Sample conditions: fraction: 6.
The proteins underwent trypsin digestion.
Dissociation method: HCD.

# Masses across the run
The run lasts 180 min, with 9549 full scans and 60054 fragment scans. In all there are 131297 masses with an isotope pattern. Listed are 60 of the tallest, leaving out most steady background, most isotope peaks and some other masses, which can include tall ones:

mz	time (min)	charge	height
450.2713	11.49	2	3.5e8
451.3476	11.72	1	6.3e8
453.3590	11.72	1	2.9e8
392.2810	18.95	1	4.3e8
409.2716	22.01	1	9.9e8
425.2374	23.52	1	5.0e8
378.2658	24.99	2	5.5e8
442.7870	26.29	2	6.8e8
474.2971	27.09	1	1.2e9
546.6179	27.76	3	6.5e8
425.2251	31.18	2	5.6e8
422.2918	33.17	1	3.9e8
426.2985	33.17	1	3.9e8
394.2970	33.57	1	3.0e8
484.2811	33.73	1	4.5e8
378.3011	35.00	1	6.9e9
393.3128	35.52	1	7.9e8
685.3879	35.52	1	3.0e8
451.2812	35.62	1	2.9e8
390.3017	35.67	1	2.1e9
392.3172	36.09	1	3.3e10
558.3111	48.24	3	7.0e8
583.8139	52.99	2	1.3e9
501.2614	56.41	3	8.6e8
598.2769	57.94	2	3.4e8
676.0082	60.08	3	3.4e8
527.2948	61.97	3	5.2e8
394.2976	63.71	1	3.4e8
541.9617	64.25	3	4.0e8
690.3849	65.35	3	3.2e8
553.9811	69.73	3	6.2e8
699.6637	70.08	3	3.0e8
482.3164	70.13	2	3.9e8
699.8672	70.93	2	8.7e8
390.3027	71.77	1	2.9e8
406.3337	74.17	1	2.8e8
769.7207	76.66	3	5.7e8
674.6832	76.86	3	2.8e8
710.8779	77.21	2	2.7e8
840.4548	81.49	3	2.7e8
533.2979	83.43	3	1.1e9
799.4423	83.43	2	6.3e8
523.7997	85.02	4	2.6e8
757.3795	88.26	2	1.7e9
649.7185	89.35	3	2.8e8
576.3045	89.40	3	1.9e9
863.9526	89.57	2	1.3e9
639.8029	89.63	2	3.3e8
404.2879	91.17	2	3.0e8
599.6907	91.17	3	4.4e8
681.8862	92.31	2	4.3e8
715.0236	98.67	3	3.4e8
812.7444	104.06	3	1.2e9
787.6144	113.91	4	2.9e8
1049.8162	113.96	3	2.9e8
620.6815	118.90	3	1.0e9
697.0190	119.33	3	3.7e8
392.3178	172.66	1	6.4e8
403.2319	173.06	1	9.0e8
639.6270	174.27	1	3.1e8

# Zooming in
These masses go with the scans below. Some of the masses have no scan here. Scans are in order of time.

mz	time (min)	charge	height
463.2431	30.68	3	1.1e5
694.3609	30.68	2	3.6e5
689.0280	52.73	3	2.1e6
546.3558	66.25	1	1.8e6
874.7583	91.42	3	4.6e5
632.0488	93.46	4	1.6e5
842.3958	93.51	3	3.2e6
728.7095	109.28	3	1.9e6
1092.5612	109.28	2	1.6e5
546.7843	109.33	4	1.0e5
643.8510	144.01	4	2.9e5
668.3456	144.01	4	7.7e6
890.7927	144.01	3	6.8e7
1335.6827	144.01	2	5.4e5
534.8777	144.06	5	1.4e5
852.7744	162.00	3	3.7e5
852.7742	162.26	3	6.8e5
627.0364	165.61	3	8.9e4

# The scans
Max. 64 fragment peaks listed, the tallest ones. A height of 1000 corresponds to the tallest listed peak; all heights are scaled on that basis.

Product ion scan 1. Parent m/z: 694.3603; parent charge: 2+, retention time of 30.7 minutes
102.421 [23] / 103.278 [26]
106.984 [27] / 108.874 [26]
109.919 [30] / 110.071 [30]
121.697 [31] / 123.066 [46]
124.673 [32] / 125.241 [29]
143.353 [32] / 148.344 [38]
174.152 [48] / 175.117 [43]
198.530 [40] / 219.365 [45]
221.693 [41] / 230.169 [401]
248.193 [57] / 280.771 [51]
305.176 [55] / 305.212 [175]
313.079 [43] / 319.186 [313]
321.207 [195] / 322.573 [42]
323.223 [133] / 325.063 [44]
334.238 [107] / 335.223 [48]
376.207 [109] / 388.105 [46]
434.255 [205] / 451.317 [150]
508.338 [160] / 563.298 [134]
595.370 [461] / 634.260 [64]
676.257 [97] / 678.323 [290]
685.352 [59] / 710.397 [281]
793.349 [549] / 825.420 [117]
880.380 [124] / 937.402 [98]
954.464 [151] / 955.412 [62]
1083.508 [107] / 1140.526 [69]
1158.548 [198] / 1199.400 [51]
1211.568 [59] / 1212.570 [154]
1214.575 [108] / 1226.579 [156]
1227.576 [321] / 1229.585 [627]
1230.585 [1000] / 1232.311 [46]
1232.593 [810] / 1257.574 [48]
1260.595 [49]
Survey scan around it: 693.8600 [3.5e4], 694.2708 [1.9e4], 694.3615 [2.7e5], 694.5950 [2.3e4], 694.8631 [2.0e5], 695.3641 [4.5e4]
Assignment: [TMTpro]-EEDDSGK[TMTpro] (confidence 0.99)
Annotated peaks:
793.349	b_4
595.370	y_3
678.323	b_3
710.397	y_4
434.255	b_1
305.212	intact tag
508.338	y_2
954.464	y_6
451.317	y_1
563.298	b_2
880.380	b_5
825.420	y_5
937.402	b_6
685.352	p-H2O²⁺

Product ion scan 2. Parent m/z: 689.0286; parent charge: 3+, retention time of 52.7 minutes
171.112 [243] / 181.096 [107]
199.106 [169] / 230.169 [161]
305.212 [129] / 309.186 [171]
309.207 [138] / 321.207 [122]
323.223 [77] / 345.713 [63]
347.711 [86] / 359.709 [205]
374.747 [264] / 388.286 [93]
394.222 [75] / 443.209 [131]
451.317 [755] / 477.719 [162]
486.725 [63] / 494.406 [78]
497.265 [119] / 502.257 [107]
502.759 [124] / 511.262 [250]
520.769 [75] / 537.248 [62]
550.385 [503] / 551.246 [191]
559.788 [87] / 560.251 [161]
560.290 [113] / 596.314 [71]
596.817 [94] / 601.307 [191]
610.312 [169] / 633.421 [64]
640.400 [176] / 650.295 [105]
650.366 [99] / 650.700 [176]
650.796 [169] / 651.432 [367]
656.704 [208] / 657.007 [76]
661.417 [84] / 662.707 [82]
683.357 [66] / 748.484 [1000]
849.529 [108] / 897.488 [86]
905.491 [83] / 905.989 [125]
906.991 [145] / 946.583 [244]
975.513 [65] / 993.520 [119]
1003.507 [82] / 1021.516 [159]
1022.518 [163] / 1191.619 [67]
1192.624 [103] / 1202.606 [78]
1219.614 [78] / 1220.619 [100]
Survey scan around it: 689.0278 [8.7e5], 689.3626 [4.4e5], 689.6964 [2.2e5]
Assignment: [TMTpro]-RSS[Phospho]TSSEPTPTVK[TMTpro] (confidence 0.70) or [TMTpro]-RS[Phospho]STSSEPTPTVK[TMTpro] (confidence 0.25) or [TMTpro]-RSST[Phospho]SSEPTPTVK[TMTpro] (confidence 0.05)
Annotated peaks, taking the likeliest candidate:
748.484	y_4
451.317	y_1
550.385	y_2
651.432	y_3
374.747	y_4²⁺
511.262	b_7-H3PO4²⁺
946.583	y_6
171.112	internal PT-CO
359.709	b_4-H3PO4²⁺
551.246	b_7-H2O²⁺
309.186	b_3-H3PO4²⁺
610.312	b_9-H3PO4²⁺
199.106	internal PT
1022.518	b_7-H3PO4 13C
560.251	b_7²⁺
1021.516	b_7-H3PO4
443.209	b_5-H2O²⁺
305.212	intact tag
560.290	b_8-H3PO4²⁺ 13C
849.529	y_5
181.096	internal PT-H2O
650.295	b_9-H2O²⁺
1220.619	b_9-H3PO4 13C
559.788	b_8-H3PO4²⁺
1219.614	b_9-H3PO4
683.357	p-NH3³⁺
633.421	y_3-H2O
486.725	b_6-H2O²⁺

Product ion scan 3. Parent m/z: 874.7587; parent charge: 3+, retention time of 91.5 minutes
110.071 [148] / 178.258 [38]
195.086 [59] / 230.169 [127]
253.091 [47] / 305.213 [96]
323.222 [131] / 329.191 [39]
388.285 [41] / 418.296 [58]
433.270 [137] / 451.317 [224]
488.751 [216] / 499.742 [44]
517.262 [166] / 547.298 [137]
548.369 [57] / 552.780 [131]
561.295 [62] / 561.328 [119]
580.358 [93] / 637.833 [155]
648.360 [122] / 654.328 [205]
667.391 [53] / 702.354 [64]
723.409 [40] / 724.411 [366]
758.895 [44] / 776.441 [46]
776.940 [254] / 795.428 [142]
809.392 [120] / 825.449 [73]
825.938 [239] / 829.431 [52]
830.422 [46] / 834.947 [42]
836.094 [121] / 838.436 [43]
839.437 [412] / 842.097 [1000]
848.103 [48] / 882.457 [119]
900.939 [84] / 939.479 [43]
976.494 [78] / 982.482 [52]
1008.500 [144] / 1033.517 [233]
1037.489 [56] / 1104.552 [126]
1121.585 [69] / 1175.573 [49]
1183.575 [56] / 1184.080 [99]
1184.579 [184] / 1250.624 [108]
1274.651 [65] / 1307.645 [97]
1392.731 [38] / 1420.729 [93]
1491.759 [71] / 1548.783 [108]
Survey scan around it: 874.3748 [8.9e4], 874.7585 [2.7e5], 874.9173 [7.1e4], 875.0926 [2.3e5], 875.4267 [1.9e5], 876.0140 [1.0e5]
Assignment: [TMTpro]-QQSFSGS[Phospho]LEGLAGHDGSEK[TMTpro] (confidence 0.99)
Annotated peaks:
842.097	p-H3PO4³⁺
839.437	y_5
724.411	y_4
1033.517	y_7
451.317	y_1
488.751	y_6²⁺
517.262	y_7²⁺
637.833	y_10²⁺
110.071	H immonium
1008.500	b_7-H3PO4
795.428	b_4
433.270	b_1
552.780	y_8²⁺
1104.552	y_8
648.360	b_3
561.328	b_2
882.457	b_5
1250.624	b_9-H3PO4
1548.783	b_13-H3PO4
1307.645	b_10-H3PO4
305.213	intact tag
1420.729	b_11-H3PO4
580.358	y_2
900.939	b_15-H3PO4²⁺
976.494	y_6
1491.759	b_12-H3PO4
1121.585	b_8-H3PO4
1274.651	y_10
702.354	y_11²⁺
195.086	internal GH
1037.489	b_18-H3PO4²⁺
667.391	y_3
982.482	y_17-H3PO4²⁺
253.091	internal HD
758.895	y_12²⁺
939.479	b_6

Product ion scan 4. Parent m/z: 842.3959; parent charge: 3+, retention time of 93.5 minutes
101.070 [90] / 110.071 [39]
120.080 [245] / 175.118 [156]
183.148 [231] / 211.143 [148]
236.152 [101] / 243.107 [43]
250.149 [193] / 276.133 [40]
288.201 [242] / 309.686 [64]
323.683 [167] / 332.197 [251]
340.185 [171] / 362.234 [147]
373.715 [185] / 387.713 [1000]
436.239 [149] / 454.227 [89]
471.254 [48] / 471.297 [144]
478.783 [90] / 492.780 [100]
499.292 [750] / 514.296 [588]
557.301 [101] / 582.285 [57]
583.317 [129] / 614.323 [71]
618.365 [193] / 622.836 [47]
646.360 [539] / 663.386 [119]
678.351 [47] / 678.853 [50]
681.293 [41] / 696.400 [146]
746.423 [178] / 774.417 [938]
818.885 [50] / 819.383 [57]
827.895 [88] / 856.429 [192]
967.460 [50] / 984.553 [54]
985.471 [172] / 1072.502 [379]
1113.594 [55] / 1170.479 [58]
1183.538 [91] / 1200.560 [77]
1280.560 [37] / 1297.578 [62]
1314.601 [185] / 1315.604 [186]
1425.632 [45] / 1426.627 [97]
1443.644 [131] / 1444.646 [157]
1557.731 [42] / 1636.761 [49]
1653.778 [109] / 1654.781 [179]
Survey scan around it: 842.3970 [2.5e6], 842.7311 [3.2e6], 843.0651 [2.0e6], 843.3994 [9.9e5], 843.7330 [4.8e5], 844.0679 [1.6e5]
Assignment: [TMTpro]-GHFQPLENQSEC[Carbamidomethyl]LS[Phospho]PELR (confidence 0.99)
Annotated peaks:
387.713	b_4²⁺
774.417	b_4
499.292	b_2
514.296	y_4
646.360	b_3
1072.502	y_9-H3PO4
120.080	F immonium
288.201	y_2
183.148	internal PL-CO
250.149	b_2²⁺
618.365	a_3
856.429	y_7-H3PO4
1315.604	y_11-H3PO4 13C
1314.601	y_11-H3PO4
1654.781	y_14-H3PO4 13C
746.423	a_4
985.471	y_8-H3PO4
340.185	internal PLE
323.683	b_3²⁺
1444.646	y_12-H3PO4 13C
175.118	y_1
436.239	b_5²⁺
211.143	internal PL
362.234	b_1
696.400	y_6-H3PO4
471.297	a_2
1443.644	y_12-H3PO4
583.317	y_5-H3PO4
1653.778	y_14-H3PO4
557.301	b_7²⁺
492.780	b_6²⁺
101.070	Q immonium
454.227	internal PLEN
1200.560	y_10-H3PO4
614.323	b_8²⁺
1170.479	y_9
582.285	internal PLENQ
1113.594	b_7
984.553	b_6
678.853	b_9²⁺ 13C
678.351	b_9²⁺
243.107	internal NQ
681.293	y_5
276.133	internal FQ
110.071	H immonium

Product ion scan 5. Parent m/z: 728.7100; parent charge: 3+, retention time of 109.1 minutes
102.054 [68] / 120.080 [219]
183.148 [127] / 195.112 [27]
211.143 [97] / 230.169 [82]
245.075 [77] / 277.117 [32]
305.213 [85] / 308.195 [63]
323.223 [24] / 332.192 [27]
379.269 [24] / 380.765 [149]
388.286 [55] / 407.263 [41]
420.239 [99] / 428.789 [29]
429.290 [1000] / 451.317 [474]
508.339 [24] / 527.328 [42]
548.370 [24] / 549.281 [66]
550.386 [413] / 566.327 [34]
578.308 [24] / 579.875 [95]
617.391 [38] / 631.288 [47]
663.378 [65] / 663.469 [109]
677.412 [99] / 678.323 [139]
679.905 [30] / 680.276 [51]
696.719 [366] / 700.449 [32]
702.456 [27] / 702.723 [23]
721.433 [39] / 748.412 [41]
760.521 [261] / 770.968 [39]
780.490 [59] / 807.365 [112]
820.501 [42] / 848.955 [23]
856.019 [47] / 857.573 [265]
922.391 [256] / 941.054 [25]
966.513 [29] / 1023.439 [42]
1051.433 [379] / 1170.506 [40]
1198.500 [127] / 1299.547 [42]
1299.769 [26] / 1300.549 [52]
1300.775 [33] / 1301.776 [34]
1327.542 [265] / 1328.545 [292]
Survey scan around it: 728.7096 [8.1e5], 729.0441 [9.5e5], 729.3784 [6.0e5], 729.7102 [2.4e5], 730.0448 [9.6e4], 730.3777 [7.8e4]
Assignment: [TMTpro]-DEEEDEFEPPIVK[TMTpro] (confidence 0.99)
Annotated peaks:
429.290	y_5²⁺
451.317	y_1
550.386	y_2
1051.433	b_6
1328.545	b_8 13C
857.573	y_5
1327.542	b_8
760.521	y_4
922.391	b_5
120.080	F immonium
380.765	y_4²⁺
678.323	b_3
1198.500	b_7
183.148	internal PI-CO
807.365	b_4
663.469	y_3
420.239	b_1
211.143	internal PI
305.213	intact tag
245.075	internal ED
102.054	E immonium
549.281	b_2
308.195	internal PPI
1300.549	a_8 13C
1023.439	a_6
1299.547	a_8
407.263	internal PPIV
1170.506	a_7
277.117	internal EF
195.112	internal PP

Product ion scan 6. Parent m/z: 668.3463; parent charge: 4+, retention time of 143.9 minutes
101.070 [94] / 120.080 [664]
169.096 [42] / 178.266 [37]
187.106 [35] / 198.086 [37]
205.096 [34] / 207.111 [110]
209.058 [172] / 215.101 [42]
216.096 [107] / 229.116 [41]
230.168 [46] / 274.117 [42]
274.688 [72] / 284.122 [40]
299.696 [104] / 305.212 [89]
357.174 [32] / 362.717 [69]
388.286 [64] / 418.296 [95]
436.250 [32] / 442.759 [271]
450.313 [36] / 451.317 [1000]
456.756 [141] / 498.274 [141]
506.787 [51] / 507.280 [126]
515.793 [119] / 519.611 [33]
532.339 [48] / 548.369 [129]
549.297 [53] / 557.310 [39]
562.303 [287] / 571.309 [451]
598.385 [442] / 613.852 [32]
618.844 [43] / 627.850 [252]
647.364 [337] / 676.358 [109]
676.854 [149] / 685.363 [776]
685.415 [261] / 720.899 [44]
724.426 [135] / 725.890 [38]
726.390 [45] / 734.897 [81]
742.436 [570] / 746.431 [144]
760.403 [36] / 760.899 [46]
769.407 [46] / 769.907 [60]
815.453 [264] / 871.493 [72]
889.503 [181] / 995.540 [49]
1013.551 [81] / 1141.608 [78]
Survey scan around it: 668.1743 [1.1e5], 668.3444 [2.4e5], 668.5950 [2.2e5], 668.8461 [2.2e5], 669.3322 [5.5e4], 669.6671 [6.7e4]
Assignment: [TMTpro]-LGGDVS[Phospho]PTQIDVSQFGSFK[TMTpro] (confidence 0.98)
Annotated peaks:
451.317	y_1
120.080	F immonium
742.436	y_4
598.385	y_2
647.364	b_4
815.453	b_6-H3PO4
685.415	y_3
889.503	y_5
746.431	b_5
724.426	y_4-H2O
216.096	internal SQ
299.696	y_2²⁺
418.296	b_1
101.070	Q immonium
305.212	intact tag
1013.551	b_8-H3PO4
1141.608	b_9-H3PO4
871.493	y_5-H2O
362.717	y_4-H2O²⁺
532.339	b_3
169.096	internal VS-H2O
215.101	internal DV
229.116	internal ID
198.086	internal SQ-H2O
187.106	internal VS
205.096	internal FG
357.174	internal QID
436.250	y_5-H2O²⁺

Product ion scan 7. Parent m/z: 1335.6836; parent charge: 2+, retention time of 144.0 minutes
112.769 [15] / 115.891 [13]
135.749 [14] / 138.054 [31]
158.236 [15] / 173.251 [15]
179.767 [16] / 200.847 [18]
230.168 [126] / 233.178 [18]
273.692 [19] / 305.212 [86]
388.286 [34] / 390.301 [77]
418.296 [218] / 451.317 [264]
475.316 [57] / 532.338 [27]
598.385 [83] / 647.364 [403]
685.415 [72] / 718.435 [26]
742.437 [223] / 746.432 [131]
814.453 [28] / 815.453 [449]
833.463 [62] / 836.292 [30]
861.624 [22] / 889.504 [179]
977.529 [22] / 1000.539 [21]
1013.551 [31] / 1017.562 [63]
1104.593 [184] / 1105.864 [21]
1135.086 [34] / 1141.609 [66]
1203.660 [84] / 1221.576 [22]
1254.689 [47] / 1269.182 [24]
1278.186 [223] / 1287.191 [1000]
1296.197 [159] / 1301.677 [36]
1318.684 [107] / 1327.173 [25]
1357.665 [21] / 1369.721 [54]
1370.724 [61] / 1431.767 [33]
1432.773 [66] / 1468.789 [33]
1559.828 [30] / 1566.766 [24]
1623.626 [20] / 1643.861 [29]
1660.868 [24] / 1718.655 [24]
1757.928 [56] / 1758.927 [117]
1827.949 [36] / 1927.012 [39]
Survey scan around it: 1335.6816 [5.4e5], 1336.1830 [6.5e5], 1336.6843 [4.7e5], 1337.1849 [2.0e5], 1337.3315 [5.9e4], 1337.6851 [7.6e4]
The same neutral mass as scan 6, at another charge and at about the same time. The peaks in common include that scan's b_3, b_4, b_5, y_1, y_2, y_3, y_4 and y_5.
Assignment: [TMTpro]-LGGDVS[Phospho]PTQIDVSQFGSFK[TMTpro] (confidence 0.99)
Annotated peaks:
815.453	b_6-H3PO4
647.364	b_4
451.317	y_1
742.437	y_4
418.296	b_1
1104.593	y_7
889.504	y_5
746.432	b_5
1758.927	y_13 13C
1318.684	y_9
305.212	intact tag
1203.660	y_8
598.385	y_2
390.301	a_1
685.415	y_3
1141.609	b_9-H3PO4
1017.562	y_6
1370.724	b_11-H3PO4 13C
475.316	b_2
1757.928	y_13
1369.721	b_11-H3PO4
1254.689	b_10-H3PO4
1431.767	y_10
1468.789	b_12-H3PO4
1013.551	b_8-H3PO4
1559.828	y_11
1643.861	y_12-NH3
532.338	b_3
718.435	a_5
1327.173	p-NH3²⁺
1660.868	y_12
1566.766	b_12
1221.576	b_9-H2O
1000.539	y_6-NH3

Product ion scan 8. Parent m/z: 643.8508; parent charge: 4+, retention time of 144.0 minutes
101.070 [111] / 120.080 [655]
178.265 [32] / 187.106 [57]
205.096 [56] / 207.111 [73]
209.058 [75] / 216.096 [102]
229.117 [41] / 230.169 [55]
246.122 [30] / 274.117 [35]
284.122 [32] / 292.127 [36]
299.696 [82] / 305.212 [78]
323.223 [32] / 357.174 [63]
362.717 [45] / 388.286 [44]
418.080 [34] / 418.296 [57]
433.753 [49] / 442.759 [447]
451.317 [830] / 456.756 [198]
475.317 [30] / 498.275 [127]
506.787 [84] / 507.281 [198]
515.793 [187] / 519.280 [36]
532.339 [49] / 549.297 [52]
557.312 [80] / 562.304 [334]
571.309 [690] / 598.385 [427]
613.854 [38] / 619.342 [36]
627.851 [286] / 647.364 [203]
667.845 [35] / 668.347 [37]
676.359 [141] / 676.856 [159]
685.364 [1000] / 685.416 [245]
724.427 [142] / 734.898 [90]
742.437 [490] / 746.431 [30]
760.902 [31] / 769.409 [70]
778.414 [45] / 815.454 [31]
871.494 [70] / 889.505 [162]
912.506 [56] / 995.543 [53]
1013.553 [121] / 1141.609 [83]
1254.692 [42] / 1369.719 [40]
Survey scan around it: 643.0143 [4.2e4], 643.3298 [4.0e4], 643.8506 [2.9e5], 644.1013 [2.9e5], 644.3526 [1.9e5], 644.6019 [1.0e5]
Against scan 7, this peptide measures about 97.98 Da lighter. Shared peaks include that scan's b_3, b_4, b_5, y_1, y_2, y_3, y_4 and y_5.
Assignment: [TMTpro]-LGGDVS[Dehydrated]PTQIDVSQFGSFK[TMTpro] (confidence 0.80) or [TMTpro]-LGGDVSPT[Dehydrated]QIDVSQFGSFK[TMTpro] (confidence 0.10)
Annotated peaks, taking the likeliest candidate:
451.317	y_1
120.080	F immonium
742.437	y_4
598.385	y_2
685.416	y_3
647.364	b_4
889.505	y_5
724.427	y_4-H2O
1013.553	b_8
101.070	Q immonium
216.096	internal SQ
1141.609	b_9
299.696	y_2²⁺
305.212	intact tag
871.494	y_5-H2O
357.174	internal QID
418.296	b_1
187.106	internal VS
912.506	b_7
205.096	internal FG
995.543	b_8-H2O
532.339	b_3
362.717	y_4-H2O²⁺
1254.692	b_10
229.117	internal ID
1369.719	b_11
292.127	internal FGS
274.117	internal FGS-H2O
284.122	internal DVS[Dehydrated]
815.454	b_6
475.317	b_2
746.431	b_5

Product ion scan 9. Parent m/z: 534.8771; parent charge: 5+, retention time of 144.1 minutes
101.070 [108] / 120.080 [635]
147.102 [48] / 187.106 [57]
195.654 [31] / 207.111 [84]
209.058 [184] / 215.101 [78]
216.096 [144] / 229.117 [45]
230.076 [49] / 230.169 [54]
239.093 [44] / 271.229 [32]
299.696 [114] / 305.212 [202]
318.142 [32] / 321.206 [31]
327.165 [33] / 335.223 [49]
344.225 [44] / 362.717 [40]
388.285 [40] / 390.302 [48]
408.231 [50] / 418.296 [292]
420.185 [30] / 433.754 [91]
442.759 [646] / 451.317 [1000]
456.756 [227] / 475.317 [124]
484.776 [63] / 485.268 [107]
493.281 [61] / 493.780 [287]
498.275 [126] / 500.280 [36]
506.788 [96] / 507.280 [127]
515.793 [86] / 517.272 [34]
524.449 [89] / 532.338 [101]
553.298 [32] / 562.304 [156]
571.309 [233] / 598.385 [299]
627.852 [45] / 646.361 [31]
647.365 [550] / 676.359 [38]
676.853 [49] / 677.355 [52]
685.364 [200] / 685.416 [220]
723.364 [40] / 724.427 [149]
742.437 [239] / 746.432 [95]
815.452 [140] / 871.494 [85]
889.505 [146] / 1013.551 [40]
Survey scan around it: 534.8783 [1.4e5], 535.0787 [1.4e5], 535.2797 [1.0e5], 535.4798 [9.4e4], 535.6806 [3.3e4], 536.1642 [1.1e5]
Same neutral mass as scan 7, in a different charge state and at about the same time. Shared peaks include that scan's b_3, b_4, b_5, y_1, y_2, y_3, y_4 and y_5.
Assignment: [TMTpro]-LGGDVS[Phospho]PTQIDVSQFGSFK[TMTpro] (confidence 0.99)
Annotated peaks:
451.317	y_1
120.080	F immonium
647.365	b_4
598.385	y_2
418.296	b_1
742.437	y_4
685.416	y_3
305.212	intact tag
724.427	y_4-H2O
889.505	y_5
216.096	internal SQ
815.452	b_6-H3PO4
475.317	b_2
299.696	y_2²⁺
101.070	Q immonium
532.338	b_3
746.432	b_5
871.494	y_5-H2O
215.101	internal DV
187.106	internal VS
230.076	internal GGD
390.302	a_1
229.117	internal ID
362.717	y_4-H2O²⁺
1013.551	b_8-H3PO4
500.280	y_6-H2O²⁺
327.165	internal PTQ
420.185	internal SQFG

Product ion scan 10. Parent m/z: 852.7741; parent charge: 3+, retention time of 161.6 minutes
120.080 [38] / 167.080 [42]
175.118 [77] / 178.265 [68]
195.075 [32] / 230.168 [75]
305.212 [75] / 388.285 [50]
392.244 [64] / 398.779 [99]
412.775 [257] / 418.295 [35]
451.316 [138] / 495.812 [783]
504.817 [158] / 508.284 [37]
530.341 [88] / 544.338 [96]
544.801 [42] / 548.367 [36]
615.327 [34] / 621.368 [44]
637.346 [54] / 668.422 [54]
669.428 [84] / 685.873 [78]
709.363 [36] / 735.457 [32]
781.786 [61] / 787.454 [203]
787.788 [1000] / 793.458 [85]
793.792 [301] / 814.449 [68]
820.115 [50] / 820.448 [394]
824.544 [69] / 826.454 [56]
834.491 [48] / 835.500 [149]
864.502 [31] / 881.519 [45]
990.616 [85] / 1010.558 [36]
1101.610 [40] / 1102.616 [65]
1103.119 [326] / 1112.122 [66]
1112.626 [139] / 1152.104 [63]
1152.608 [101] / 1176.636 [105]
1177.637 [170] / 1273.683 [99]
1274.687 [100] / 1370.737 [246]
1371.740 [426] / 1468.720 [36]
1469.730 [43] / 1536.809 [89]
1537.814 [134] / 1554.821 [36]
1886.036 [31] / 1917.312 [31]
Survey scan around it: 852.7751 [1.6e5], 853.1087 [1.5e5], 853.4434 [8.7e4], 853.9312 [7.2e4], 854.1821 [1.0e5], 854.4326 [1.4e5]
Assignment: [TMTpro]-SK[TMTpro]PS[Phospho]PPPS[Phospho]EFLLSVFR (confidence 0.99)
Annotated peaks:
495.812	b_4-H3PO4²⁺
412.775	b_2²⁺
1370.737	y_12-H3PO4
1176.636	y_10-H3PO4
1274.687	y_11-H3PO4 13C
1273.683	y_11-H3PO4
544.338	b_5-H3PO4²⁺
990.616	b_4-H3PO4
685.873	y_12-H3PO4²⁺
175.118	y_1
305.212	intact tag
824.544	b_2
392.244	b_1
637.346	y_11-H3PO4²⁺
820.115	p-H3PO4³⁺
881.519	y_7
621.368	y_5
1469.730	y_12 13C
544.801	b_4²⁺
120.080	F immonium
508.284	y_4
1468.720	y_12
1010.558	y_8

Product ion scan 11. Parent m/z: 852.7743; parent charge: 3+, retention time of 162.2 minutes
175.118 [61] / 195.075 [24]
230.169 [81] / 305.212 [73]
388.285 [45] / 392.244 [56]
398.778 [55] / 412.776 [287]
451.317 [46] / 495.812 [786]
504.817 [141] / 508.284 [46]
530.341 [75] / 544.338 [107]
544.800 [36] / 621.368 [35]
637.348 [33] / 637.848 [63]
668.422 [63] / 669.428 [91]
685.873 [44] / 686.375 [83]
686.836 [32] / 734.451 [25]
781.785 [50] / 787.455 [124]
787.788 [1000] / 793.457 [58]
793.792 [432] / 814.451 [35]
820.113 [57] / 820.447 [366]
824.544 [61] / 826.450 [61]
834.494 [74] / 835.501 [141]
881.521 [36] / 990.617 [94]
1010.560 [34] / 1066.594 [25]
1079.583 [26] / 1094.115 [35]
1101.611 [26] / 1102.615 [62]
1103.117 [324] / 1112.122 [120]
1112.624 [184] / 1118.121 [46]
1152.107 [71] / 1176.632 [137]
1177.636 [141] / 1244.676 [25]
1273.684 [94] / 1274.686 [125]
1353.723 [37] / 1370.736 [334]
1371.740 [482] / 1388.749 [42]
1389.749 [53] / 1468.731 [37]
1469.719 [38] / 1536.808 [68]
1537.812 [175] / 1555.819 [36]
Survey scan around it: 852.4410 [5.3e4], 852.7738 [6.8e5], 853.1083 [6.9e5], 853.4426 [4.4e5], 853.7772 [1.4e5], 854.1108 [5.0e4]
The same precursor as scan 10. Recurring here: that scan's b_2, b_2²⁺, b_4²⁺, y_1, y_4, y_5, y_7 and y_8.
Assignment: [TMTpro]-SK[TMTpro]PS[Phospho]PPPS[Phospho]EFLLSVFR (confidence 0.99)
Annotated peaks:
495.812	b_4-H3PO4²⁺
1371.740	y_12-H3PO4 13C
1370.736	y_12-H3PO4
412.776	b_2²⁺
1177.636	y_10-H3PO4 13C
1176.632	y_10-H3PO4
1274.686	y_11-H3PO4 13C
544.338	b_5-H3PO4²⁺
990.617	b_4-H3PO4
1273.684	y_11-H3PO4
305.212	intact tag
175.118	y_1
824.544	b_2
820.113	p-H3PO4³⁺
392.244	b_1
508.284	y_4
685.873	y_12-H3PO4²⁺
881.521	y_7
544.800	b_4²⁺
621.368	y_5
1010.560	y_8
637.348	y_11-H3PO4²⁺
1079.583	y_9-H3PO4
734.451	y_6

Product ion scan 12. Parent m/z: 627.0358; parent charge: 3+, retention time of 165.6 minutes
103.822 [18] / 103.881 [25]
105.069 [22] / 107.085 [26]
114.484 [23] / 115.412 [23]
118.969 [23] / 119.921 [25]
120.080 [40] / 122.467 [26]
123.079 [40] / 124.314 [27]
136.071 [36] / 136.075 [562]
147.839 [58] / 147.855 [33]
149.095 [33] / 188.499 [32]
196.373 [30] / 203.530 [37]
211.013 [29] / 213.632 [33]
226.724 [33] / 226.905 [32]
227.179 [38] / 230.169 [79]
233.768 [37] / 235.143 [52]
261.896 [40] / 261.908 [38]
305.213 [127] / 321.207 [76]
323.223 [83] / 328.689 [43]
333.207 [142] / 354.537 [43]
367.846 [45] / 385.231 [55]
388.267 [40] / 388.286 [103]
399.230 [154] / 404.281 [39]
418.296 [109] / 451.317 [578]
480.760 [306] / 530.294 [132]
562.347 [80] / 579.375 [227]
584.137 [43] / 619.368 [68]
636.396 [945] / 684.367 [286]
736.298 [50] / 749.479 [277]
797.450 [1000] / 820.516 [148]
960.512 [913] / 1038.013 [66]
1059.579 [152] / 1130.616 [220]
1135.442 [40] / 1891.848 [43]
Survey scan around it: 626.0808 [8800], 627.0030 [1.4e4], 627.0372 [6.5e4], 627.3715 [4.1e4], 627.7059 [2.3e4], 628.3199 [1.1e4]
Assignment: [TMTpro]-LYCIYVAIGQK[TMTpro] (confidence 0.99)
Annotated peaks:
797.450	b_4
636.396	y_3
960.512	b_5
451.317	y_1
136.075	Y immonium
684.367	b_3
749.479	y_4
579.375	y_2
1130.616	b_7
1059.579	b_6
820.516	y_5
305.213	intact tag
418.296	b_1
562.347	y_2-NH3
619.368	y_3-NH3

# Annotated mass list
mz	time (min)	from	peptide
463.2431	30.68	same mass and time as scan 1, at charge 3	[TMTpro]-EEDDSGK[TMTpro]
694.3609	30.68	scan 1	[TMTpro]-EEDDSGK[TMTpro]
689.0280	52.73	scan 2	[TMTpro]-RSS[Phospho]TSSEPTPTVK[TMTpro] (site uncertain)
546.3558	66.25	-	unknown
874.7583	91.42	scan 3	[TMTpro]-QQSFSGS[Phospho]LEGLAGHDGSEK[TMTpro]
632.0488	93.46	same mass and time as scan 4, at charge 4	[TMTpro]-GHFQPLENQSEC[Carbamidomethyl]LS[Phospho]PELR
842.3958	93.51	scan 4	[TMTpro]-GHFQPLENQSEC[Carbamidomethyl]LS[Phospho]PELR
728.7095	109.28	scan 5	[TMTpro]-DEEEDEFEPPIVK[TMTpro]
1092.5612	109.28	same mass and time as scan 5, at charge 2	[TMTpro]-DEEEDEFEPPIVK[TMTpro]
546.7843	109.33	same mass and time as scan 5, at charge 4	[TMTpro]-DEEEDEFEPPIVK[TMTpro]
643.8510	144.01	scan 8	[TMTpro]-LGGDVS[Dehydrated]PTQIDVSQFGSFK[TMTpro] (site uncertain)
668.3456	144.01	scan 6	[TMTpro]-LGGDVS[Phospho]PTQIDVSQFGSFK[TMTpro]
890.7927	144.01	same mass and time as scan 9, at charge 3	[TMTpro]-LGGDVS[Phospho]PTQIDVSQFGSFK[TMTpro]
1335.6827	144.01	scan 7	[TMTpro]-LGGDVS[Phospho]PTQIDVSQFGSFK[TMTpro]
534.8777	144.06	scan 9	[TMTpro]-LGGDVS[Phospho]PTQIDVSQFGSFK[TMTpro]
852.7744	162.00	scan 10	[TMTpro]-SK[TMTpro]PS[Phospho]PPPS[Phospho]EFLLSVFR
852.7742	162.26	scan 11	[TMTpro]-SK[TMTpro]PS[Phospho]PPPS[Phospho]EFLLSVFR
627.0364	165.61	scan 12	[TMTpro]-LYCIYVAIGQK[TMTpro]